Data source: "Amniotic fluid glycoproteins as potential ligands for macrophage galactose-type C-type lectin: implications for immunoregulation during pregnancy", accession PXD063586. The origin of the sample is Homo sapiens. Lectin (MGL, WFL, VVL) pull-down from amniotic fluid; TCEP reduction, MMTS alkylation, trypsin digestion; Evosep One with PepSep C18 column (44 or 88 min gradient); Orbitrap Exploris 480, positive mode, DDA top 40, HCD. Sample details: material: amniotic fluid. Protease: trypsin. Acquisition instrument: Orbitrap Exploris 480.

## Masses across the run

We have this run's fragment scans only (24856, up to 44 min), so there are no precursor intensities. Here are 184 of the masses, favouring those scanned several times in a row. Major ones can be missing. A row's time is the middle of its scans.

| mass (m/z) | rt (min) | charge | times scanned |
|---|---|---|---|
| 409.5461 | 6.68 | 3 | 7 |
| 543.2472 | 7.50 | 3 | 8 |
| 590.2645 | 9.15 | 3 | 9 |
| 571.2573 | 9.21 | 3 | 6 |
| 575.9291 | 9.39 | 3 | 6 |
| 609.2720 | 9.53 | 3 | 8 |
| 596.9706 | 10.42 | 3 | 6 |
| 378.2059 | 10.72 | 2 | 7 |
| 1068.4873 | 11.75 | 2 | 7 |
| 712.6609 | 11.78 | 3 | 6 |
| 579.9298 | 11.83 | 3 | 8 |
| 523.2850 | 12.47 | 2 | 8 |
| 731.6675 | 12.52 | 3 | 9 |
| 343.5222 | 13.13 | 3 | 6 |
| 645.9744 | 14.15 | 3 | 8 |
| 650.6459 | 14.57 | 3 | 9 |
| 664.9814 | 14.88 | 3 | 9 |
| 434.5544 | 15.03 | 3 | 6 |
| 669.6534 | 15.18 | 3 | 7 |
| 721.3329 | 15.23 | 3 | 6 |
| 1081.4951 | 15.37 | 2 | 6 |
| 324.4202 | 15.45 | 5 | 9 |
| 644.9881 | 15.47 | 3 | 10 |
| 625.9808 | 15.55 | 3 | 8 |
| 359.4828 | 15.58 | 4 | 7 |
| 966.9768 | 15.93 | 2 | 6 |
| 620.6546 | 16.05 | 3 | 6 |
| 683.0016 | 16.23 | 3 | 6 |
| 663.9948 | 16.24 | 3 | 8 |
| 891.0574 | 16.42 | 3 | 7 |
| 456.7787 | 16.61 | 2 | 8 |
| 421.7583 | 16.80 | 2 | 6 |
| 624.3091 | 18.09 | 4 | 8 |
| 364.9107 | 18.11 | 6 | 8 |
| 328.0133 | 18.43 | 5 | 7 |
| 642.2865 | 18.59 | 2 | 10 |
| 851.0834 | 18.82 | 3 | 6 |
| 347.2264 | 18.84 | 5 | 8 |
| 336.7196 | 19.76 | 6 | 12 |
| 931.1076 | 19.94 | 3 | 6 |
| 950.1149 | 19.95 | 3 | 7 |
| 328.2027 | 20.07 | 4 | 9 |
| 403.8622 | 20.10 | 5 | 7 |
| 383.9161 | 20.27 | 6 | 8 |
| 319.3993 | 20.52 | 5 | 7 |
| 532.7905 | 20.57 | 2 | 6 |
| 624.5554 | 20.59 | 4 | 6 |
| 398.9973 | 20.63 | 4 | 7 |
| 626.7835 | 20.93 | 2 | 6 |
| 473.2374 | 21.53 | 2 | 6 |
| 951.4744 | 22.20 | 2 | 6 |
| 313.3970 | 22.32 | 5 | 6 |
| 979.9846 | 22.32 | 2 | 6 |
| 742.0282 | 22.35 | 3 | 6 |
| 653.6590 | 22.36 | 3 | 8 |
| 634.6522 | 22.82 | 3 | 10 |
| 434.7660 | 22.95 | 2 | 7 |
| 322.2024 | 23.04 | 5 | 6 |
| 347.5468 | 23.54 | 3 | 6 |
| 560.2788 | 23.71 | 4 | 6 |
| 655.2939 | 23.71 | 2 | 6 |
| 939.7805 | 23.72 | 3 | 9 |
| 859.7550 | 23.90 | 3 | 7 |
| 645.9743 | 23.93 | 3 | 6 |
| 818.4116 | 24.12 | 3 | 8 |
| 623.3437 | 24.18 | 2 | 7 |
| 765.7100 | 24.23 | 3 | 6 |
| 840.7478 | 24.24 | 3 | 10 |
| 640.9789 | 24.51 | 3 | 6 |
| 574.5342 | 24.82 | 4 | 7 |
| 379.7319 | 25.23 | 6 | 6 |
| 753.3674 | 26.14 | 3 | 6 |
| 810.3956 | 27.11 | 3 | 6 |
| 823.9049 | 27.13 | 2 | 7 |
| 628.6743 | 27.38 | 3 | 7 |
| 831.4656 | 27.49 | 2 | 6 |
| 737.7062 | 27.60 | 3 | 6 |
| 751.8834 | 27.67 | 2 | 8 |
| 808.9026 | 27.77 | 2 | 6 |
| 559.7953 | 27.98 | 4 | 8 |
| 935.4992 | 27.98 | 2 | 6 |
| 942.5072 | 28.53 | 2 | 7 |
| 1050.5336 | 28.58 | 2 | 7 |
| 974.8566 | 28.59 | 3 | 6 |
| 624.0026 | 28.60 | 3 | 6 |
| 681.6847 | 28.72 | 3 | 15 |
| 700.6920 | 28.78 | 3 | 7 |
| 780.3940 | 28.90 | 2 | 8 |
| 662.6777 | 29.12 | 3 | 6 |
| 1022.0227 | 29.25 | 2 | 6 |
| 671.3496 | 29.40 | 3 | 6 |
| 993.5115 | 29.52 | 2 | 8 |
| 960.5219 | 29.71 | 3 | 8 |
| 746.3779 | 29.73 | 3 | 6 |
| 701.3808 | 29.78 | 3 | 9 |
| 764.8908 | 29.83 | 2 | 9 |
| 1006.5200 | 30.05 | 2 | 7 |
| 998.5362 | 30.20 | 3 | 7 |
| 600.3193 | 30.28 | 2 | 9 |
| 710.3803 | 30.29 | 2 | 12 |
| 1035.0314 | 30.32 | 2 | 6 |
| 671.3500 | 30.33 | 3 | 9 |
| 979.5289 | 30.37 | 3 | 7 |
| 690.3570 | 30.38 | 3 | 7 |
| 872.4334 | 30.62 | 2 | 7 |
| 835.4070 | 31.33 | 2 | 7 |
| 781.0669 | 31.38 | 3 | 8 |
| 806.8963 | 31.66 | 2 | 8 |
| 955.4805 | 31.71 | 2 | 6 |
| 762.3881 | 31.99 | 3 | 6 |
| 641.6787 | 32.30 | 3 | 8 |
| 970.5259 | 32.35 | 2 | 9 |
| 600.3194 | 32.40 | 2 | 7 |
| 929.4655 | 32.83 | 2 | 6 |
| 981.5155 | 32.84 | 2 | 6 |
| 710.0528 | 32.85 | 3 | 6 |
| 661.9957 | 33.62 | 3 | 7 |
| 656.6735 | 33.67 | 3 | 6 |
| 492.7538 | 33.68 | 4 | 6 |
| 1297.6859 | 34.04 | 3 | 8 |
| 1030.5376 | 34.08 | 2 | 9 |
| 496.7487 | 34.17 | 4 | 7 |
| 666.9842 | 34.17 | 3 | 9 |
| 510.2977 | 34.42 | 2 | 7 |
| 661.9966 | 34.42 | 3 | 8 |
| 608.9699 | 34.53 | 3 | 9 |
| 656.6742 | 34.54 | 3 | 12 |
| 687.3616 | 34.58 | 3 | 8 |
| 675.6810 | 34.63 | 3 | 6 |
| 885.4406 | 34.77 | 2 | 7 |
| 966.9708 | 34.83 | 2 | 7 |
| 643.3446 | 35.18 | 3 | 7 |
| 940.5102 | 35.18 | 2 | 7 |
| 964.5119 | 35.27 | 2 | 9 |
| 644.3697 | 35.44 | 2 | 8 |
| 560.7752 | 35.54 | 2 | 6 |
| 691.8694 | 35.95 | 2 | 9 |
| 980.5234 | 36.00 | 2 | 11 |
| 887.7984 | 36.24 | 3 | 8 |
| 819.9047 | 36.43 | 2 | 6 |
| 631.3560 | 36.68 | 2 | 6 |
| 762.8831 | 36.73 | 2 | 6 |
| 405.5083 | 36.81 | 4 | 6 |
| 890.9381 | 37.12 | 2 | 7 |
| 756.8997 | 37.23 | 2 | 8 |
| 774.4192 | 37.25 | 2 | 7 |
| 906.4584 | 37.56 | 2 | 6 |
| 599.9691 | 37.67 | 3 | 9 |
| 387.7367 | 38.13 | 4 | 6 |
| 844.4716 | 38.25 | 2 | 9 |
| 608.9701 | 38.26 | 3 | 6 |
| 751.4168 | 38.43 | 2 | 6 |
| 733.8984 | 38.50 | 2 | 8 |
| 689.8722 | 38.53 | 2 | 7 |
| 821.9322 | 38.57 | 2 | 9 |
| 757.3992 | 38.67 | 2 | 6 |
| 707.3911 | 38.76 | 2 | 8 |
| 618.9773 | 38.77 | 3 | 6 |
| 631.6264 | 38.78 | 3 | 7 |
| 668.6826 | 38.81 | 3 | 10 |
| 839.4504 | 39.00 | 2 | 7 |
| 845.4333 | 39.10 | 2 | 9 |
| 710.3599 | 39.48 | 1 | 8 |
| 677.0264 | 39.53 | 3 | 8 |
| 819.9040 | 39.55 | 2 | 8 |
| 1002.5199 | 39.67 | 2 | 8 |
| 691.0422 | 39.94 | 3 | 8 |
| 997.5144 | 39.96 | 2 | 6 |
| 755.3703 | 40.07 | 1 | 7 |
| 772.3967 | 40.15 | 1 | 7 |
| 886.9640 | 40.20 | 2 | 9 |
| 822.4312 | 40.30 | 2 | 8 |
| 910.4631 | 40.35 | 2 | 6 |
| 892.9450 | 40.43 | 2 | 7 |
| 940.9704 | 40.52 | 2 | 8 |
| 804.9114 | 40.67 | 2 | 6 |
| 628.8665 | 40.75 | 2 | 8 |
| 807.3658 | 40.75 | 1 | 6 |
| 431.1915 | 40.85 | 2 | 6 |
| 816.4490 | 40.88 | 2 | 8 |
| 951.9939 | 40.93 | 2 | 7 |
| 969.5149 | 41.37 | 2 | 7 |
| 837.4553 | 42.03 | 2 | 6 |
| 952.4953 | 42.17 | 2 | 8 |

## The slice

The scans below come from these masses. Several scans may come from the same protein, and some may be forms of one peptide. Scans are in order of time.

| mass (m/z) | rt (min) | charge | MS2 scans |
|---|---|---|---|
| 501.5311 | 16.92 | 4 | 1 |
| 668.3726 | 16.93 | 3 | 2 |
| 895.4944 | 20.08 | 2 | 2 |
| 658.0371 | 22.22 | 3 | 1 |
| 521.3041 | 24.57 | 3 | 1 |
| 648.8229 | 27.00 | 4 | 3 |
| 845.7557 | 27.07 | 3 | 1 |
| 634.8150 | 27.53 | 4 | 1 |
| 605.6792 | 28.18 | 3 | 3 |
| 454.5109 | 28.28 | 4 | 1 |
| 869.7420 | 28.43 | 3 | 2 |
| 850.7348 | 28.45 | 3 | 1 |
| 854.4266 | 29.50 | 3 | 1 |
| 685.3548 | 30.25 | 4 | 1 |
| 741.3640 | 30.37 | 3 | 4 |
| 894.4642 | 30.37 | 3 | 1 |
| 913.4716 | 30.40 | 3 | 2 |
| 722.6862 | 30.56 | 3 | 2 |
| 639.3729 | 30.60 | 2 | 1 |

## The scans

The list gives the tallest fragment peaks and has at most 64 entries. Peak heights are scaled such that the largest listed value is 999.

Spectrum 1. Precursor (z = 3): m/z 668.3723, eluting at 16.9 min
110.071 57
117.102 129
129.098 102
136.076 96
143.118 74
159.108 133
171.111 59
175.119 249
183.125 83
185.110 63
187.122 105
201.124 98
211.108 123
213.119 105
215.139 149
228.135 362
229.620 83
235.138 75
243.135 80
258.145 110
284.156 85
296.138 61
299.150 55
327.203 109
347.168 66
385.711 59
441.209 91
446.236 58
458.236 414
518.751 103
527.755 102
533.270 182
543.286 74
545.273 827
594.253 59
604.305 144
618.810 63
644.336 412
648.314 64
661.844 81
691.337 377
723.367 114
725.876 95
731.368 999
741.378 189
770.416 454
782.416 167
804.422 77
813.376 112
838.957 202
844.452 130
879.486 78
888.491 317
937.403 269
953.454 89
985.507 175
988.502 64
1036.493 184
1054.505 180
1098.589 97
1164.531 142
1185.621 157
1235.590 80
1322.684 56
Ion assignments:
Imm-H	110.07
y1	175.12
b2-NH3	211.11
b2	228.14
b3	327.20
y6++	385.71
y11++	661.84
y13++	725.88
y6	770.42
y14++	782.42
y15++	838.96
y16-H2O++	879.49
y16++	888.49
y8	985.51
y9	1098.59
y10	1185.62
y11	1322.68
Candidate: VQVLLGAHSLSQPEPSK[Carbamidomethyl]R (prob. 0.55); or VQVLLGAHSLSQPE[Carbamidomethyl]PSKR (prob. 0.15)
The site of the modification is ambiguous.
Protein: Complement factor D (CFD, P00746), if the peptide is right

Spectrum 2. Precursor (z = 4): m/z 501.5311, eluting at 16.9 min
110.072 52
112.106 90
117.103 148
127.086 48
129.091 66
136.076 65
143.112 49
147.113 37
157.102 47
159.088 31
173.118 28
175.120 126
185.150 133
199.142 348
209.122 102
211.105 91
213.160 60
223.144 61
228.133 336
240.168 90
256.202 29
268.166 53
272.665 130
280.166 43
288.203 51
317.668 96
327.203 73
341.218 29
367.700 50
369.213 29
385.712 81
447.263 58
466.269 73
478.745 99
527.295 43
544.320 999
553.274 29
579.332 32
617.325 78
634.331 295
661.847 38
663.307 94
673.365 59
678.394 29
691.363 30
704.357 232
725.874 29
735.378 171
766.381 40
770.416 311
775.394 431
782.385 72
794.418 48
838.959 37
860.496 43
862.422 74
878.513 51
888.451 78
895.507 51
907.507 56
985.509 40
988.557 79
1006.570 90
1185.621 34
Ion assignments:
Imm-H	110.07
y1	175.12
b2-NH3	211.11
b2	228.13
y4++	272.67
b3	327.20
int QVL	341.22
y6++	385.71
y3	447.26
y4-NH3	527.30
y4	544.32
y11++	661.85
y5	673.37
y13++	725.87
y6	770.42
y15++	838.96
y8	985.51
y10	1185.62
Candidate: VQVLLGAHSLSQPEPSK[Carbamidomethyl]R (prob. 0.70)
Protein: Complement factor D (CFD, P00746), if the peptide is right

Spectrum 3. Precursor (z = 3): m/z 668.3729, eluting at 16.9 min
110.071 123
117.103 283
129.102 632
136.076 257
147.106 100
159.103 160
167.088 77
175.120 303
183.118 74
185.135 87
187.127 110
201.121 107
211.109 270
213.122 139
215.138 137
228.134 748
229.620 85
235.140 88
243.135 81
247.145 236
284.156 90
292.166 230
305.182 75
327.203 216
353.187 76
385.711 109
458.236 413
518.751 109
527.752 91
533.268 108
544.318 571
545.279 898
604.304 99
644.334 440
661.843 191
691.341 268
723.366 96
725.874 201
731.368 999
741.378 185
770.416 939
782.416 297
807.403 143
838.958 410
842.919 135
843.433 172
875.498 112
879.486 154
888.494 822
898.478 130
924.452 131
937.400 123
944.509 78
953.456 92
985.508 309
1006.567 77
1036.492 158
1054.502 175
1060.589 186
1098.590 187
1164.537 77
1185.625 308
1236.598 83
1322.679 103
Ion assignments:
Imm-H	110.07
y1	175.12
b2-NH3	211.11
b2	228.13
b3	327.20
y6++	385.71
y4	544.32
y11++	661.84
y13++	725.87
y6	770.42
y14++	782.42
y15++	838.96
y16-H2O++	879.49
y16++	888.49
y7	898.48
y8	985.51
y9	1098.59
y10	1185.63
y11	1322.68
Candidate: VQVLLGAHSLSQPEPSK[Carbamidomethyl]R (prob. 0.70)
Protein: Complement factor D (CFD, P00746), if the peptide is right

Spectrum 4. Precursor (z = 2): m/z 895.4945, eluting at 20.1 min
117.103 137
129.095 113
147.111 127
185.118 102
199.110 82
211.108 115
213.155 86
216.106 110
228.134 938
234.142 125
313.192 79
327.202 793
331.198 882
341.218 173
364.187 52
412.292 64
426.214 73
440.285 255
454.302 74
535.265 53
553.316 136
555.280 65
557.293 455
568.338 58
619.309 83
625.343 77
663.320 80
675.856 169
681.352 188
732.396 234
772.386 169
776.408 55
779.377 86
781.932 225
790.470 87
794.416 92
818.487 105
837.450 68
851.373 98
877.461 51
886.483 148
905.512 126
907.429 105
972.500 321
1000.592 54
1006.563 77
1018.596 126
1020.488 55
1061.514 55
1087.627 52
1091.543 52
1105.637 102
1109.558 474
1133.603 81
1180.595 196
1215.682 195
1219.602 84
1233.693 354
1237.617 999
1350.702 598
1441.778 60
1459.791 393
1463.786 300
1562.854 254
Ion assignments:
y1	147.11
b2-NH3	211.11
b2	228.13
y2	234.14
b3	327.20
y3	331.20
int QVL	341.22
a4	412.29
b4	440.29
int QVLL	454.30
b11++	553.32
y10++	555.28
y5	557.29
y12++	619.31
y13++	675.86
y14++	732.40
y7	772.39
y15++	781.93
b8	818.49
y16-NH3++	837.45
precursor-H2O++	886.48
b9	905.51
y9	972.50
b10-H2O	1000.59
b10	1018.60
b11-H2O	1087.63
y10-H2O	1091.54
b11	1105.64
y10	1109.56
y11	1180.60
b12-H2O	1215.68
y12-H2O	1219.60
b12	1233.69
y12	1237.62
y13	1350.70
b14-H2O	1441.78
b14	1459.79
y14	1463.79
y15	1562.85
Candidate: VQVLLGAHSLSQPEPSK (prob. 0.99)
Protein: Complement factor D (CFD, P00746)

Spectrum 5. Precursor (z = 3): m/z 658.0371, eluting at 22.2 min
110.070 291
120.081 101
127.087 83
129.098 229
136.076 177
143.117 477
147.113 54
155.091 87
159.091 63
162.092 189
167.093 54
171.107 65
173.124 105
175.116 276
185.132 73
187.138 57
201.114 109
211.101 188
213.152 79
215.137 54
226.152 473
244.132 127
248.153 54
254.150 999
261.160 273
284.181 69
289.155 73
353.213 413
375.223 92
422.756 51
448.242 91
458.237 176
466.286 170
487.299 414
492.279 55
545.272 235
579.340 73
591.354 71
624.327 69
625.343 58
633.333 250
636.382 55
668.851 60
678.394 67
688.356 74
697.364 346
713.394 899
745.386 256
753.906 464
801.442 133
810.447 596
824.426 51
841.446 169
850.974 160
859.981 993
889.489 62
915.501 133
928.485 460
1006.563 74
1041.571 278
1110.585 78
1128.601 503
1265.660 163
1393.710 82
Ion assignments:
Imm-H	110.07
y1	175.12
a2	226.15
b2	254.15
b8++	422.76
y4	487.30
y11-H2O++	624.33
y11++	633.33
y12++	668.85
y13-H2O++	688.36
y13++	697.36
y6	713.39
y14-NH3++	745.39
y14++	753.91
y15-H2O++	801.44
y15++	810.45
y7-NH3	824.43
y7	841.45
y16-H2O++	850.97
y16++	859.98
y17-NH3++	915.50
y8	928.49
y9	1041.57
y10-H2O	1110.59
y10	1128.60
y11	1265.66
y13	1393.71
Candidate: [Delta:H(2)C(2)]-VQVLLGAHSLSQPEPSKR (prob. 0.75)
Protein: Complement factor D (CFD, P00746), if the peptide is right

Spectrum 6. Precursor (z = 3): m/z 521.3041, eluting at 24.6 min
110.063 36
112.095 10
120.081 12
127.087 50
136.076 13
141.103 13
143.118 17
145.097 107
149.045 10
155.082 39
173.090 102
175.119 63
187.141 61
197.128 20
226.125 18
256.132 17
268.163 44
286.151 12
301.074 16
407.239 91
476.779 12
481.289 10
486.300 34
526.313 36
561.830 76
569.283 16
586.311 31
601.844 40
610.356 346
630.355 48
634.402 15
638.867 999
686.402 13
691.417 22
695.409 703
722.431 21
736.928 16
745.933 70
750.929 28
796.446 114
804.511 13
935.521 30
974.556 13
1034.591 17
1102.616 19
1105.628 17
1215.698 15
Ion assignments:
a2	145.10
b2-H2O	155.08
b2	173.09
y1	175.12
b3-H2O	268.16
y2-NH3	286.15
y7++	476.78
y8++	526.31
y9++	561.83
y4-NH3	569.28
y4	586.31
y10-NH3++	601.84
b7	610.36
int PAVRPL	634.40
y11++	638.87
y12++	695.41
y13-H2O++	736.93
y13++	745.93
y6	796.45
y7-NH3	935.52
y8-NH3	1034.59
y9-NH3	1105.63
Candidate: ATLGPAVRPLPWQR (prob. 0.99)
Protein: Complement factor D (CFD, P00746)

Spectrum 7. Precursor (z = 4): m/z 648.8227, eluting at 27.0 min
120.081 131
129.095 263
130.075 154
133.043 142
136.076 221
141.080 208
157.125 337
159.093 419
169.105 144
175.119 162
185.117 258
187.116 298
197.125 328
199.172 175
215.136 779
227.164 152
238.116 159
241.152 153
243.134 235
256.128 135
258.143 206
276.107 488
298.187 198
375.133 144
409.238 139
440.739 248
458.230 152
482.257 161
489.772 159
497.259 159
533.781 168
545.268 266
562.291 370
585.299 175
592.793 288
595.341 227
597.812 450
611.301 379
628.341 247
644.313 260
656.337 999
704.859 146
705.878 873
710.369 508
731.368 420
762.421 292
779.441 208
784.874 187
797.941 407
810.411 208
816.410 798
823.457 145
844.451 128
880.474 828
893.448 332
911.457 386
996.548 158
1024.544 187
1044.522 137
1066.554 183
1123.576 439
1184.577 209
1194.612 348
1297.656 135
Ion assignments:
Imm-C(cam)	133.04
Imm-W	159.09
y1	175.12
int PGT	256.13
int C[Carbamidomethyl]DV	375.13
y8++	440.74
y4	497.26
y9++	533.78
y10++	562.29
b5	585.30
b11++	592.79
y11++	597.81
y5	611.30
a6	628.34
b6	656.34
y13++	704.86
y6	710.37
y14++	784.87
b8	810.41
y7	823.46
y8	880.47
b9-H2O	893.45
b9	911.46
a10	996.55
b10	1024.54
y9	1066.55
y10	1123.58
b11	1184.58
y11	1194.61
Candidate: VDRDVAPGTLC[Carbamidomethyl]DVAGWGIVNH[Carbamidomethyl]AGR (prob. 0.70)
Protein: Complement factor D (CFD, P00746), if the peptide is right

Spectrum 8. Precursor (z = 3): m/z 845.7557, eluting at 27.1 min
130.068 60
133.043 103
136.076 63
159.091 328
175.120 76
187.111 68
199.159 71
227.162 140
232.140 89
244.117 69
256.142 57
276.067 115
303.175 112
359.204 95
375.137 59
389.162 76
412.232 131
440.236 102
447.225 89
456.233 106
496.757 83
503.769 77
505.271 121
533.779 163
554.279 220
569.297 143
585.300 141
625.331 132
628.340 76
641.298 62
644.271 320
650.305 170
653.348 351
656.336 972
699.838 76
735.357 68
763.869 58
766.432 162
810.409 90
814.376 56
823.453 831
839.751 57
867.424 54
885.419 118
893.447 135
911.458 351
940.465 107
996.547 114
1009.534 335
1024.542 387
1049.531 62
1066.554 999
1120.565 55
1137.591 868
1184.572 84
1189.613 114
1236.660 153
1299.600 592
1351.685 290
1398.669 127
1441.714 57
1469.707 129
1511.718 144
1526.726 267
Ion assignments:
Imm-C(cam)	133.04
Imm-W	159.09
y1	175.12
y2	232.14
int C[Carbamidomethyl]D	276.07
y3	303.18
y8++	412.23
y4	440.24
b9-H2O++	447.23
b9++	456.23
y9-NH3++	496.76
b10-H2O++	503.77
y9++	505.27
y10++	533.78
y5	554.28
y11++	569.30
b5	585.30
a6	628.34
b12-H2O++	641.30
int PGTLC[Carbamidomethyl]D	644.27
b12++	650.31
y6	653.35
b6	656.34
b13++	699.84
b14++	735.36
b15++	763.87
y7	766.43
b8	810.41
y8	823.45
precursor-H2O+++	839.75
b17++	885.42
b9-H2O	893.45
b9	911.46
y18++	940.47
a10	996.55
y9	1009.53
b10	1024.54
y10-NH3	1049.53
y10	1066.55
y11-NH3	1120.57
y11	1137.59
b11	1184.57
y12	1236.66
b12	1299.60
y13	1351.69
b13	1398.67
a14	1441.71
b14	1469.71
y14	1511.72
b15	1526.73
Candidate: VDRDVAPGTLC[Carbamidomethyl]DVAGWGIVNHAGR (prob. 0.99)
Protein: Complement factor D (CFD, P00746)

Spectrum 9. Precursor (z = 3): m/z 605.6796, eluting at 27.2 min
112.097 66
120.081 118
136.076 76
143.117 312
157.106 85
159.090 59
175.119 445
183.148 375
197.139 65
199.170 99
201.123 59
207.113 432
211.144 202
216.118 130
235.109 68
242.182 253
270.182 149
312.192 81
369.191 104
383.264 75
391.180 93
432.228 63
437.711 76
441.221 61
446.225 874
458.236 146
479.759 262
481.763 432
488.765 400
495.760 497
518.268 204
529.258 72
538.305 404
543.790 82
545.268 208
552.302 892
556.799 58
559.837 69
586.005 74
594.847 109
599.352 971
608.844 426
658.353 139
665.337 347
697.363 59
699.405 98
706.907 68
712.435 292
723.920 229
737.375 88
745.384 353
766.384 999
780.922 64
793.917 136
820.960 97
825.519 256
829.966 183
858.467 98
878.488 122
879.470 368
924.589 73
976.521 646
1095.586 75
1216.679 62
Ion assignments:
y1	175.12
b3	369.19
b7-NH3++	437.71
b7++	446.23
b8++	495.76
b9-NH3++	543.79
b9++	552.30
y9++	559.84
y5	599.35
b10++	608.84
b6	697.36
b12++	706.91
y6	712.44
y12++	723.92
b14++	820.96
y7	825.52
y14++	829.97
y8	924.59
b10	1216.68
Candidate: RPDSLQH[Carbamidomethyl]VLLPVLDR (prob. 0.90)
Protein: Complement factor D (CFD, P00746)

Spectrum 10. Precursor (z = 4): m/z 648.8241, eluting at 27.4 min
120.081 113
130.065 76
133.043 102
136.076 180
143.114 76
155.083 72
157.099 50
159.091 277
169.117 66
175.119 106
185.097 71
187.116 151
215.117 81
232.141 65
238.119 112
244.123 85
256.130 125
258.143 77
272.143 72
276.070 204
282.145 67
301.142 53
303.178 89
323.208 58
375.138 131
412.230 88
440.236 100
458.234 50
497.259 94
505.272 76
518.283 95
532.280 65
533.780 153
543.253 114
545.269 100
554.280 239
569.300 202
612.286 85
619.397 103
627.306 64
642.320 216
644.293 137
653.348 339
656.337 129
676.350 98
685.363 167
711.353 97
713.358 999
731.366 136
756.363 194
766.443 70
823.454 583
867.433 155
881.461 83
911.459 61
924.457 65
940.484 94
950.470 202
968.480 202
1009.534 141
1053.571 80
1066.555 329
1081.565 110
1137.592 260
Compared with scan 8, this peptide measures about 57.02 Da heavier. Recurring here: scan 8's y8, y8++, y9, y9++, y10, y10++, y11 and y11++. Shifted by that mass: that scan's b5 to 642.32, b6 to 713.36, b8 to 867.43, b9 to 968.48, b10 to 1081.57.
Ion assignments:
Imm-C(cam)	133.04
int PG	155.08
b1	157.10
Imm-W	159.09
y1	175.12
y2	232.14
int PGT-H2O	238.12
int PGT	256.13
y3	303.18
y8++	412.23
y4	440.24
y9++	505.27
b10-H2O++	532.28
y10++	533.78
b4	543.25
y5	554.28
y11++	569.30
b5	642.32
y6	653.35
y13++	676.35
a6	685.36
b6	713.36
y14++	756.36
y8	823.45
b8	867.43
a9	940.48
b9-H2O	950.47
b9	968.48
y9	1009.53
a10	1053.57
y10	1066.56
b10	1081.57
y11	1137.59
Candidate: [Carbamidomethyl]-VDRDVAPGTLC[Carbamidomethyl]DVAGWGIVNHAGR (prob. 0.80)
Protein: Complement factor D (CFD, P00746), if the peptide is right

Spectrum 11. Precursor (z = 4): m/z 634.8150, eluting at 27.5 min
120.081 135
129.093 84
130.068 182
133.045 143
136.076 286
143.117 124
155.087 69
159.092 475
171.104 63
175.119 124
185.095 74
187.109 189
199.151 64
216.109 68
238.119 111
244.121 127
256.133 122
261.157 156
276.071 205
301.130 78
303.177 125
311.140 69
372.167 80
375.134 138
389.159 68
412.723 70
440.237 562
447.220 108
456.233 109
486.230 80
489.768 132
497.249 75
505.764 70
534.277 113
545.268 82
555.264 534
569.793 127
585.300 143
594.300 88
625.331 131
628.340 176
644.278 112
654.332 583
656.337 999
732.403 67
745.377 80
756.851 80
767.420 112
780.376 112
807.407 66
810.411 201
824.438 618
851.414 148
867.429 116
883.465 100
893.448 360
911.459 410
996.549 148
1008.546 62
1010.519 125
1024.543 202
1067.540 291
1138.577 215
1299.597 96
Against scan 8, this peptide measures about 0.99 Da heavier. Recurring here: that scan's b8, b9, b9++, b10, b12, y1, y3 and y4. Shifted by that mass, divided by the ion's charge: scan 8's y5 to 555.26, y6 to 654.33, y7 to 767.42, y8 to 824.44, y8++ to 412.72.
Ion assignments:
Imm-W	159.09
y1	175.12
a2	187.11
int GWG	301.13
y3	303.18
int AGWG	372.17
int C[Carbamidomethyl]DV	375.13
y8++	412.72
y4	440.24
b9++	456.23
b4	486.23
y9-NH3++	497.25
y9++	505.76
y10++	534.28
y5	555.26
y11++	569.79
b5	585.30
a6	628.34
y6	654.33
b6	656.34
y14++	756.85
y7	767.42
y8-NH3	807.41
b8	810.41
y8	824.44
a9	883.47
b9-H2O	893.45
b9	911.46
a10	996.55
y9	1010.52
b10	1024.54
y10	1067.54
y11	1138.58
b12	1299.60
Candidate: VDRDVAPGTLC[Carbamidomethyl]DVAGWGIVN[Deamidated]HAGR (prob. 0.99)
Protein: Complement factor D (CFD, P00746)

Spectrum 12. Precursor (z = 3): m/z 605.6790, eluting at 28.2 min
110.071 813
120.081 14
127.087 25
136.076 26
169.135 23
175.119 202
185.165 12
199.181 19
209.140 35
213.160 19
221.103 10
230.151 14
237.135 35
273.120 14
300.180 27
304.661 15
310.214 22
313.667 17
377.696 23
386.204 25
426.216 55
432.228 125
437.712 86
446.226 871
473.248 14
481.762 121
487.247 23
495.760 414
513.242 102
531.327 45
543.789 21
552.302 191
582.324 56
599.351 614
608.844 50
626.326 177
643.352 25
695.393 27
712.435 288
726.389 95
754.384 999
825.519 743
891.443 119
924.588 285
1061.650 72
Ion assignments:
Imm-H	110.07
y1	175.12
int VL-CO	185.17
int VL	213.16
b2-NH3	237.14
y2-NH3	273.12
y5++	300.18
b5-H2O++	304.66
int LPV	310.21
b5++	313.67
b6++	377.70
y3-NH3	386.20
b7-NH3++	437.71
b7++	446.23
b8-NH3++	487.25
b8++	495.76
b4	513.24
y9++	531.33
b9-NH3++	543.79
b9++	552.30
y5-NH3	582.32
y5	599.35
b10++	608.84
b5	626.33
y6	712.44
a6	726.39
b6	754.38
y7	825.52
b7	891.44
y8	924.59
y9	1061.65
Candidate: RPD[Carbamidomethyl]SLQHVLLPVLDR (prob. 0.40); or [Carbamidomethyl]-RPDSLQHVLLPVLDR (prob. 0.30)
The site of the modification is ambiguous.
Protein: Complement factor D (CFD, P00746), if the peptide is right

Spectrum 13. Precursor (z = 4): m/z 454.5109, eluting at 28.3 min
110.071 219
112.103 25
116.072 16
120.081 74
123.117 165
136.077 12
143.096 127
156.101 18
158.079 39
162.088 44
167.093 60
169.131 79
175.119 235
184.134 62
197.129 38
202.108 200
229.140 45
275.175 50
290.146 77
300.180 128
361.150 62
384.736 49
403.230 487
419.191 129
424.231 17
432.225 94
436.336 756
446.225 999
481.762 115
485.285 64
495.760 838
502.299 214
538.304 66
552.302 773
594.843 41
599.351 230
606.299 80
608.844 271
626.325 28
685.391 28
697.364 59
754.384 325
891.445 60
Ion assignments:
Imm-H	110.07
y1	175.12
int PV	197.13
y2	290.15
y5++	300.18
y3	403.23
b7++	446.23
b8++	495.76
y4	502.30
b9++	552.30
y5	599.35
b10++	608.84
b5	626.33
b6	754.38
b7	891.45
Candidate: [Carbamidomethyl]-RPDSLQHVLLPVLDR (prob. 0.40); or RPD[Carbamidomethyl]SLQHVLLPVLDR (prob. 0.20); or RPDSLQH[Carbamidomethyl]VLLPVLDR (prob. 0.10)
The site of the modification is ambiguous.
Protein: Complement factor D (CFD, P00746), if the peptide is right

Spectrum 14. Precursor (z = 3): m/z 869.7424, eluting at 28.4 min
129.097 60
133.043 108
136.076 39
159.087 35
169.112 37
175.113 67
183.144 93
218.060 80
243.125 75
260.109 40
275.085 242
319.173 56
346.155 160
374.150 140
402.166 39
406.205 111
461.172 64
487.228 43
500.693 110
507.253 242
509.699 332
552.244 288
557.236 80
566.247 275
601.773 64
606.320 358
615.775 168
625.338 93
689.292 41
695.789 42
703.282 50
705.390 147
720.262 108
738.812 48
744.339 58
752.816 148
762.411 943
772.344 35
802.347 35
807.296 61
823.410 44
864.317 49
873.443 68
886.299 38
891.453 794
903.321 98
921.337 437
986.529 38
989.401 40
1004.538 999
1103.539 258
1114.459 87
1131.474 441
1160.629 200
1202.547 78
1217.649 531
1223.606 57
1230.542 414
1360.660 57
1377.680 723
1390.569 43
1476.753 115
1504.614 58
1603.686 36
Ion assignments:
Imm-C(cam)	133.04
int C[Carbamidomethyl]G	218.06
int VC[Carbamidomethyl]	260.11
y3	319.17
int C[Carbamidomethyl]K[Carbamidomethyl]	346.16
int VC[Carbamidomethyl]GG	374.15
y4	406.21
b9++	461.17
b10-H2O++	500.69
y5	507.25
b10++	509.70
b11-H2O++	557.24
b11++	566.25
y6	606.32
b12++	615.78
b13++	695.79
y7	705.39
b6	720.26
b15++	752.82
y8	762.41
b16++	802.35
b7	807.30
b8	864.32
y9-H2O	873.44
y9	891.45
b9-H2O	903.32
b9	921.34
y10-H2O	986.53
y10	1004.54
b11	1131.47
y12	1160.63
a12	1202.55
y13	1217.65
b12	1230.54
y14-NH3	1360.66
y14	1377.68
b13	1390.57
y15	1476.75
b15	1504.61
b16	1603.69
Candidate: DSC[Carbamidomethyl]K[Carbamidomethyl]GDSGGPLVC[Carbamidomethyl]GGVLEGVVTSGSR (prob. 0.45); or DSC[Carbamidomethyl]KGD[Carbamidomethyl]SGGPLVC[Carbamidomethyl]GGVLEGVVTSGSR (prob. 0.10); or D[Carbamidomethyl]SC[Carbamidomethyl]KGDSGGPLVC[Carbamidomethyl]GGVLEGVVTSGSR (prob. 0.10); or [Carbamidomethyl]-DSC[Carbamidomethyl]KGDSGGPLVC[Carbamidomethyl]GGVLEGVVTSGSR (prob. 0.05)
The site of the modification is ambiguous.
Protein: Complement factor D (CFD, P00746), if the peptide is right

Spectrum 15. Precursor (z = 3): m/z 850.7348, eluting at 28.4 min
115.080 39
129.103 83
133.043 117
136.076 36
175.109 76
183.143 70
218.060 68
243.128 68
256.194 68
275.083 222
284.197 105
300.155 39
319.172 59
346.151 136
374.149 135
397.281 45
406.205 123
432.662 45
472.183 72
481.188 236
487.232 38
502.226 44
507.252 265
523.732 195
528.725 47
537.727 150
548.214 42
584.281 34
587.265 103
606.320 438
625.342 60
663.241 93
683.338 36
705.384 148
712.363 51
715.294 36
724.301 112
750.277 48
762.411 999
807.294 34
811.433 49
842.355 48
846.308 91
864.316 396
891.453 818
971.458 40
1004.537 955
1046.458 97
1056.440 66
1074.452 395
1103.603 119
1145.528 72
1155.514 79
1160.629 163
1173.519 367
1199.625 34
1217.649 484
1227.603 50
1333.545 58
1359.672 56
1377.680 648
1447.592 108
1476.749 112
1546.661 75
Ion assignments:
Imm-C(cam)	133.04
int C[Carbamidomethyl]G	218.06
int C[Carbamidomethyl]GG	275.08
int LEG	300.16
y3	319.17
int VC[Carbamidomethyl]GG	374.15
y4	406.21
b9++	432.66
b10-H2O++	472.18
b10++	481.19
y5	507.25
b11-H2O++	528.73
b11++	537.73
b5	548.21
b12++	587.27
y6	606.32
b6	663.24
y7	705.38
b15-H2O++	715.29
b15++	724.30
b7	750.28
y8	762.41
b8	807.29
b9-H2O	846.31
b9	864.32
y9	891.45
y10	1004.54
a11	1046.46
b11-H2O	1056.44
b11	1074.45
y11	1103.60
a12	1145.53
b12-H2O	1155.51
y12	1160.63
b12	1173.52
y13	1217.65
b13	1333.55
y14-H2O	1359.67
y14	1377.68
b15	1447.59
y15	1476.75
b16	1546.66
Candidate: DSC[Carbamidomethyl]KGDSGGPLVC[Carbamidomethyl]GGVLEGVVTSGSR (prob. 0.99)
Protein: Complement factor D (CFD, P00746)

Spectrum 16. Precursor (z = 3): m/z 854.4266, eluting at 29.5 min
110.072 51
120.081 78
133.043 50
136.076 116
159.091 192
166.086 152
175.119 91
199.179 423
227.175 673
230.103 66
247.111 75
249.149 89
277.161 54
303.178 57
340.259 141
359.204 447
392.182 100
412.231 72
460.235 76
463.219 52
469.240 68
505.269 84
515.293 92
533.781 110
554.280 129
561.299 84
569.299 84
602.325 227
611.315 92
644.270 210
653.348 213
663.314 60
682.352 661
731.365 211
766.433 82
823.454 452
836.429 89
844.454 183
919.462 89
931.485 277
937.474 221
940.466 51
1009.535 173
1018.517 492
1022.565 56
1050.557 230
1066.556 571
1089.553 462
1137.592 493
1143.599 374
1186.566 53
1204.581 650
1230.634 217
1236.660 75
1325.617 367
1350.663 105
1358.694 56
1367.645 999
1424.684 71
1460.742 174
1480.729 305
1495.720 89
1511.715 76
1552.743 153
Compared with scan 8, this peptide measures about 26.01 Da heavier. Shared peaks include scan 8's y9++, y10, y10++, y11, y11++, y12, y14 and y18++. Moved by the same mass, divided by the ion's charge: scan 8's b5 to 611.32, b6 to 682.35, b8 to 836.43, b9 to 937.47, b9++ to 469.24.
Ion assignments:
Imm-H	110.07
Imm-C(cam)	133.04
Imm-W	159.09
y1	175.12
y3	303.18
y8++	412.23
b9-H2O++	460.24
b9++	469.24
y9++	505.27
y10++	533.78
y5	554.28
y11++	569.30
b5	611.32
int PGTLC[Carbamidomethyl]D	644.27
y6	653.35
b12++	663.31
b6	682.35
y7	766.43
y8	823.45
b8	836.43
b9-H2O	919.46
b9	937.47
y18++	940.47
y9	1009.54
a10	1022.57
b10	1050.56
y10	1066.56
y11	1137.59
y12	1236.66
b12	1325.62
b13	1424.68
b14	1495.72
y14	1511.72
b15	1552.74
Candidate: [Delta:H(2)C(2)]-VDRDVAPGTLC[Carbamidomethyl]DVAGWGIVNHAGR (prob. 0.50)
Protein: Complement factor D (CFD, P00746), if the peptide is right

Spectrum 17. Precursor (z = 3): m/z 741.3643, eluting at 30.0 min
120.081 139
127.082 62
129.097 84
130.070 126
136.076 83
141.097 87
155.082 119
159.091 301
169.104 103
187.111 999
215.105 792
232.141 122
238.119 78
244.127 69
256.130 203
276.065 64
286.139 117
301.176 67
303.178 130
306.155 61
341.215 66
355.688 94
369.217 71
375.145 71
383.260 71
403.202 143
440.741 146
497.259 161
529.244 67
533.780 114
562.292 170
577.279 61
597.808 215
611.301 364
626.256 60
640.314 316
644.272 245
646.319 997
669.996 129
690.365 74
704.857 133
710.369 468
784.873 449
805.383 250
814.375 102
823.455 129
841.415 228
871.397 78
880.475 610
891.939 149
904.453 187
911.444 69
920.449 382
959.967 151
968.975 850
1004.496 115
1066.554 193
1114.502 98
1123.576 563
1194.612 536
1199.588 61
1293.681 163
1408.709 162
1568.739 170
Ion assignments:
int PG	155.08
Imm-W	159.09
a2	187.11
b2	215.11
y2	232.14
int PGT-H2O	238.12
int PGT	256.13
int C[Carbamidomethyl]D	276.07
b3	286.14
y3	303.18
y5++	306.16
y6++	355.69
y8++	440.74
y4	497.26
int PGTLC[Carbamidomethyl]	529.24
y9++	533.78
y10++	562.29
y11++	597.81
y5	611.30
int PGTLC[Carbamidomethyl]D	644.27
y18+++	646.32
y19+++	670.00
y13++	704.86
y6	710.37
y14++	784.87
b8	814.38
y7	823.46
y15++	841.42
y8	880.48
y16++	891.94
y17-H2O++	911.44
y17++	920.45
y18-H2O++	959.97
y18++	968.98
y19++	1004.50
y9	1066.55
y10	1123.58
y11	1194.61
y12	1293.68
y13	1408.71
y14	1568.74
Candidate: DVAPGTLC[Carbamidomethyl]DVAGWGIVNH[Carbamidomethyl]AGR (prob. 0.90)
Protein: Complement factor D (CFD, P00746)

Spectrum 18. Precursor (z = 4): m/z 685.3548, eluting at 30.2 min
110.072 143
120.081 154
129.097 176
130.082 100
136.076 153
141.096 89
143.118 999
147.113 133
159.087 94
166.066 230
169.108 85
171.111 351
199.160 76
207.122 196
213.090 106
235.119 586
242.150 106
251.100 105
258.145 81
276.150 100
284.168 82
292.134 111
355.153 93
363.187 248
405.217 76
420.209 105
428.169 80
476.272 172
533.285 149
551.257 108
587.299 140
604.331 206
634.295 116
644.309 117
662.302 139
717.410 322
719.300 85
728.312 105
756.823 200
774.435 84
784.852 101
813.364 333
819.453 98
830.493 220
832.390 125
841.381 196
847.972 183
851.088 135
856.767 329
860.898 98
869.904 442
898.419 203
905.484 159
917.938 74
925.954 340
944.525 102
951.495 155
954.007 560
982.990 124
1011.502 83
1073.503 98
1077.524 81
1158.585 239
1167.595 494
Ion assignments:
Imm-H	110.07
a2	143.12
y1	147.11
b2	171.11
int PH-CO	207.12
int PH	235.12
int LQ	242.15
y2-H2O	258.15
y2	276.15
y3	363.19
b4	405.22
y4	476.27
y5-NH3	587.30
y5	604.33
y6	717.41
y7	830.49
b8	832.39
y14++	847.97
y22+++	856.77
b16++	898.42
y15++	905.48
y16++	954.01
b18++	1011.50
y20-H2O++	1158.59
y20++	1167.60
Candidate: AVPHPDSQPDTIDH[Carbamidomethyl]DLLLLQLSEK (prob. 0.40); or AVPHPDSQPD[Carbamidomethyl]TIDHDLLLLQLSEK (prob. 0.10); or AVPHPDSQPDTIDHD[Carbamidomethyl]LLLLQLSEK (prob. 0.10); or AVPHPDSQPDTID[Carbamidomethyl]HDLLLLQLSEK (prob. 0.10)
The site of the modification is ambiguous.
Protein: Complement factor D (CFD, P00746), if the peptide is right

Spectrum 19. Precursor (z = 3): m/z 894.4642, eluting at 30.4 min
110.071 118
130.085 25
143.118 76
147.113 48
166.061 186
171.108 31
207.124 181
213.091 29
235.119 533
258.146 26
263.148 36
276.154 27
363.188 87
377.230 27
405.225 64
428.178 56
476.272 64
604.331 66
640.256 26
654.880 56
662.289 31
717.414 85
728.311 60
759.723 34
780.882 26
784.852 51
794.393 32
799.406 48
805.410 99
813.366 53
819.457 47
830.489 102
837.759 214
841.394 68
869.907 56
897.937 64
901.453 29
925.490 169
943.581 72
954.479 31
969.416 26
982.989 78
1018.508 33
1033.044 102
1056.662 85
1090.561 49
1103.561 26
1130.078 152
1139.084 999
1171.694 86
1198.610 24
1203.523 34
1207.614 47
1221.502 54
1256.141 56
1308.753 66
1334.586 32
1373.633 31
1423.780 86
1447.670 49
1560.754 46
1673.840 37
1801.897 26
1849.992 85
Ion assignments:
Imm-H	110.07
y1-NH3	130.09
a2	143.12
y1	147.11
int PH-CO	207.12
int PH	235.12
y2-H2O	258.15
y2	276.15
y3	363.19
a4	377.23
b4	405.23
int PDSQ	428.18
y4	476.27
y5	604.33
int PDSQPD	640.26
y11++	654.88
int PHPDSQ	662.29
y6	717.41
y21+++	805.41
b15++	813.37
y14++	819.46
y22+++	837.76
b16++	869.91
y8	943.58
b18++	982.99
y18++	1033.04
y9	1056.66
y19++	1090.56
b20++	1103.56
y20-H2O++	1130.08
y20++	1139.08
y10	1171.69
y21-H2O++	1198.61
y21++	1207.61
y22++	1256.14
y11	1308.75
b13	1373.63
y12	1423.78
y16	1849.99
Candidate: AVPHPDSQPDTIDHDLLLLQLSEK (prob. 0.99)
Protein: Complement factor D (CFD, P00746)

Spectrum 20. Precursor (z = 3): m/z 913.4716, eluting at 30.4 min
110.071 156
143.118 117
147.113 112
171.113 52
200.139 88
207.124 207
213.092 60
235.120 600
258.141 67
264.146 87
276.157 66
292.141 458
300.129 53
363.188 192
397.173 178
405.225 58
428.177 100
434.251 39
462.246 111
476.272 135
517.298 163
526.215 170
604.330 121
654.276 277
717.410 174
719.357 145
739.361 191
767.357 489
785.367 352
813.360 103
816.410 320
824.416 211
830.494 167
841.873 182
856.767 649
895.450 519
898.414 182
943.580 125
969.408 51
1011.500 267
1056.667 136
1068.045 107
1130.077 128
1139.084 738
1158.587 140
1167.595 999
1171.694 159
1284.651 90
Ion assignments:
Imm-H	110.07
a2	143.12
y1	147.11
b2	171.11
y2	276.16
y3	363.19
b4	405.23
int PDSQ	428.18
y4	476.27
y5	604.33
y6	717.41
y21+++	824.42
y7	830.49
b15++	841.87
y22+++	856.77
b16++	898.41
y8	943.58
b18++	1011.50
y9	1056.67
b19++	1068.05
y20-H2O++	1158.59
y20++	1167.60
y10	1171.69
y22++	1284.65
Candidate: AVPHPDSQPDTIDH[Carbamidomethyl]DLLLLQLSEK (prob. 0.30); or AVPH[Carbamidomethyl]PDSQPDTIDHDLLLLQLSEK (prob. 0.25); or AVPHPDSQPDTID[Carbamidomethyl]HDLLLLQLSEK (prob. 0.05); or AVPHPDSQPD[Carbamidomethyl]TIDHDLLLLQLSEK (prob. 0.05)
The site of the modification is ambiguous.
Protein: Complement factor D (CFD, P00746), if the peptide is right

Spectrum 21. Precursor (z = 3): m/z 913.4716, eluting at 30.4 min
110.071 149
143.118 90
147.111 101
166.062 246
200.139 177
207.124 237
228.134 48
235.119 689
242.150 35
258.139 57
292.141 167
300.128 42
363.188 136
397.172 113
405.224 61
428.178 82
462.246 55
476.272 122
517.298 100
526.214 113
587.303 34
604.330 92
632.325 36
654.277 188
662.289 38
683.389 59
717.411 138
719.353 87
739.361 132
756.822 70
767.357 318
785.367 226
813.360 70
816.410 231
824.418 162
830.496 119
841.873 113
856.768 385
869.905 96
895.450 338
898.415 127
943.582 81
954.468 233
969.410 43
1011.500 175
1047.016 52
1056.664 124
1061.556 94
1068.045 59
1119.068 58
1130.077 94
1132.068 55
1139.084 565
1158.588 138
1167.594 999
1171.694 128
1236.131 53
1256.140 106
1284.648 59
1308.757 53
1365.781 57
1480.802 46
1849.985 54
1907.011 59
Against scan 19, this peptide measures about 57.02 Da heavier. Recurring here: that scan's y1, y3, y4, y5, y6, y8, y9 and y10. Moved by the same mass, divided by the ion's charge: that scan's b15++ to 841.87, b16++ to 898.42, b18++ to 1011.50, b20++ to 1132.07, y11 to 1365.78.
Ion assignments:
Imm-H	110.07
a2	143.12
y1	147.11
y3	363.19
b4	405.22
int PDSQ	428.18
y4	476.27
y5-NH3	587.30
y5	604.33
int PHPDSQ	662.29
y11++	683.39
y6	717.41
y21+++	824.42
y7	830.50
b15++	841.87
y22+++	856.77
b16++	898.42
y8	943.58
b18++	1011.50
y9	1056.66
y18++	1061.56
b19++	1068.05
y19++	1119.07
b20++	1132.07
y20-H2O++	1158.59
y20++	1167.59
y10	1171.69
y21++	1236.13
y22++	1284.65
y11	1365.78
y12	1480.80
y16	1907.01
Candidate: AVPHPDSQPDTIDH[Carbamidomethyl]DLLLLQLSEK (prob. 0.85)
Protein: Complement factor D (CFD, P00746)

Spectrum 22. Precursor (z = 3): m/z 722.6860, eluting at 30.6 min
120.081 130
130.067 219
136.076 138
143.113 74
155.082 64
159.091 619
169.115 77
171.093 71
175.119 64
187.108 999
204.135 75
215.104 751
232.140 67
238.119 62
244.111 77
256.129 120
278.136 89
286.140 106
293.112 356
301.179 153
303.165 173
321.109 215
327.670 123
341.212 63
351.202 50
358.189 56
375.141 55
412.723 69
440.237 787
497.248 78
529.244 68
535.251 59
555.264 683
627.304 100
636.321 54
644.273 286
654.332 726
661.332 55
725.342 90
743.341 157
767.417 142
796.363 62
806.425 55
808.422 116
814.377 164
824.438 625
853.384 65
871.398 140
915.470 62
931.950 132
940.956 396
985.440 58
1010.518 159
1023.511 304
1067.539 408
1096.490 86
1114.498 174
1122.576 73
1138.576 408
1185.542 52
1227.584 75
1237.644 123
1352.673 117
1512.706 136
Compared with scan 17, the neutral mass is about 56.03 Da lighter. Shared peaks include that scan's b2, b3, b8 and y2. Moved by the same mass, divided by the ion's charge: that scan's y5 to 555.26, y5++ to 278.14, y6 to 654.33, y6++ to 327.67, y7 to 767.42.
Ion assignments:
int PG	155.08
Imm-W	159.09
y1	175.12
a2	187.11
b2	215.10
y2	232.14
int PGT-H2O	238.12
int PGT	256.13
y5++	278.14
b3	286.14
y6++	327.67
y8++	412.72
y4	440.24
y9-NH3++	497.25
int PGTLC[Carbamidomethyl]	529.24
y5	555.26
int PGTLC[Carbamidomethyl]D	644.27
y6	654.33
y7	767.42
b8-H2O	796.36
b8	814.38
y8	824.44
y18-H2O++	931.95
y18++	940.96
y9	1010.52
y10	1067.54
y11	1138.58
y12	1237.64
y13	1352.67
b15	1512.71
Candidate: DVAPGTLC[Carbamidomethyl]DVAGWGIVN[Deamidated]HAGR (prob. 0.99)
Protein: Complement factor D (CFD, P00746)

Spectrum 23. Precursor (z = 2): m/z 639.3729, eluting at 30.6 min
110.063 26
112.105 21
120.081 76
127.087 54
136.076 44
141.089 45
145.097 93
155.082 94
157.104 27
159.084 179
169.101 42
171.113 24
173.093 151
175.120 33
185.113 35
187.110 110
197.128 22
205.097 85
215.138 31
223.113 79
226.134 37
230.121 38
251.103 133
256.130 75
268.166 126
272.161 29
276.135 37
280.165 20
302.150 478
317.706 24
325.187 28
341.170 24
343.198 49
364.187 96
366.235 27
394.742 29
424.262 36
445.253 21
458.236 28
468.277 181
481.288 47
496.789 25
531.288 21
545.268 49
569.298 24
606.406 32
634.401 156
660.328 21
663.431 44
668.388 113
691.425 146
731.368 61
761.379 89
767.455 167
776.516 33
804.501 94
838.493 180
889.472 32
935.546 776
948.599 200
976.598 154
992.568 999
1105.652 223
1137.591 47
Compared with scan 6, this peptide measures about 284.16 Da lighter. Recurring here: scan 6's b2. Moved by the same mass, divided by the ion's charge: that scan's y4 to 302.15 (y2 here), y11++ to 496.79 (y9++ here).
Ion assignments:
a2	145.10
b2-H2O	155.08
int LG	171.11
b2	173.09
int TL-H2O	197.13
y1	205.10
int TL	215.14
b3-H2O	268.17
int TLG	272.16
y2	302.15
b4-H2O	325.19
b4	343.20
y8++	468.28
y9++	496.79
int PAVRPL	634.40
y5	668.39
y6	767.46
y7	838.49
y8	935.55
a10	948.60
b10	976.60
y9	992.57
y10	1105.65
Candidate: ATLGPAVRPLPW (prob. 0.99)
Protein: Complement factor D (CFD, P00746)

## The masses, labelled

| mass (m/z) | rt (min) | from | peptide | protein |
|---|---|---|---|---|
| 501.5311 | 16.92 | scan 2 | VQVLLGAHSLSQPEPSK[Carbamidomethyl]R (uncertain) | CFD, if the peptide is right |
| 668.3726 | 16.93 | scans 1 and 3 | VQVLLGAHSLSQPEPSK[Carbamidomethyl]R (uncertain) | CFD, if the peptide is right |
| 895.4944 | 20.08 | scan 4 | VQVLLGAHSLSQPEPSK | CFD |
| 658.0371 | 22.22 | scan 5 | [Delta:H(2)C(2)]-VQVLLGAHSLSQPEPSKR (uncertain) | CFD, if the peptide is right |
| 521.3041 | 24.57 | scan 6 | ATLGPAVRPLPWQR | CFD |
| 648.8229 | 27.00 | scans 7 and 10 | [Carbamidomethyl]-VDRDVAPGTLC[Carbamidomethyl]DVAGWGIVNHAGR (uncertain) | CFD, if the peptide is right |
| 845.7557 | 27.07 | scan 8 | VDRDVAPGTLC[Carbamidomethyl]DVAGWGIVNHAGR | CFD |
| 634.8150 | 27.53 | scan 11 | VDRDVAPGTLC[Carbamidomethyl]DVAGWGIVN[Deamidated]HAGR | CFD |
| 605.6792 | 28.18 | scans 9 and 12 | RPDSLQH[Carbamidomethyl]VLLPVLDR | CFD |
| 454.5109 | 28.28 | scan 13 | [Carbamidomethyl]-RPDSLQHVLLPVLDR (only a guess) | CFD, if the peptide is right |
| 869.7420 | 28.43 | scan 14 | DSC[Carbamidomethyl]K[Carbamidomethyl]GDSGGPLVC[Carbamidomethyl]GGVLEGVVTSGSR (only a guess) | CFD, if the peptide is right |
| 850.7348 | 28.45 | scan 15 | DSC[Carbamidomethyl]KGDSGGPLVC[Carbamidomethyl]GGVLEGVVTSGSR | CFD |
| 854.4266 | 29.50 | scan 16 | [Delta:H(2)C(2)]-VDRDVAPGTLC[Carbamidomethyl]DVAGWGIVNHAGR (uncertain) | CFD, if the peptide is right |
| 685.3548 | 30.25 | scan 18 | AVPHPDSQPDTIDH[Carbamidomethyl]DLLLLQLSEK (only a guess) | CFD, if the peptide is right |
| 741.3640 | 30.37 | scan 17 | DVAPGTLC[Carbamidomethyl]DVAGWGIVNH[Carbamidomethyl]AGR | CFD |
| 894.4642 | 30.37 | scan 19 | AVPHPDSQPDTIDHDLLLLQLSEK | CFD |
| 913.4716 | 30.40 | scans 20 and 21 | AVPHPDSQPDTIDH[Carbamidomethyl]DLLLLQLSEK | CFD |
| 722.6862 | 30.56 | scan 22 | DVAPGTLC[Carbamidomethyl]DVAGWGIVN[Deamidated]HAGR | CFD |
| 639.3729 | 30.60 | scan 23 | ATLGPAVRPLPW | CFD |

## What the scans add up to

- Scans 4, 6, 8, 9, 11, 15, 17, 19, 21, 22 and 23: 8 peptides of Complement factor D (CFD, P00746). These scans cover residues 76-92, 100-176 and 202-227 of its 253 residues. Scans 1, 2, 3, 5, 7, 10, 12, 13, 14, 16, 18 and 20 may belong here too.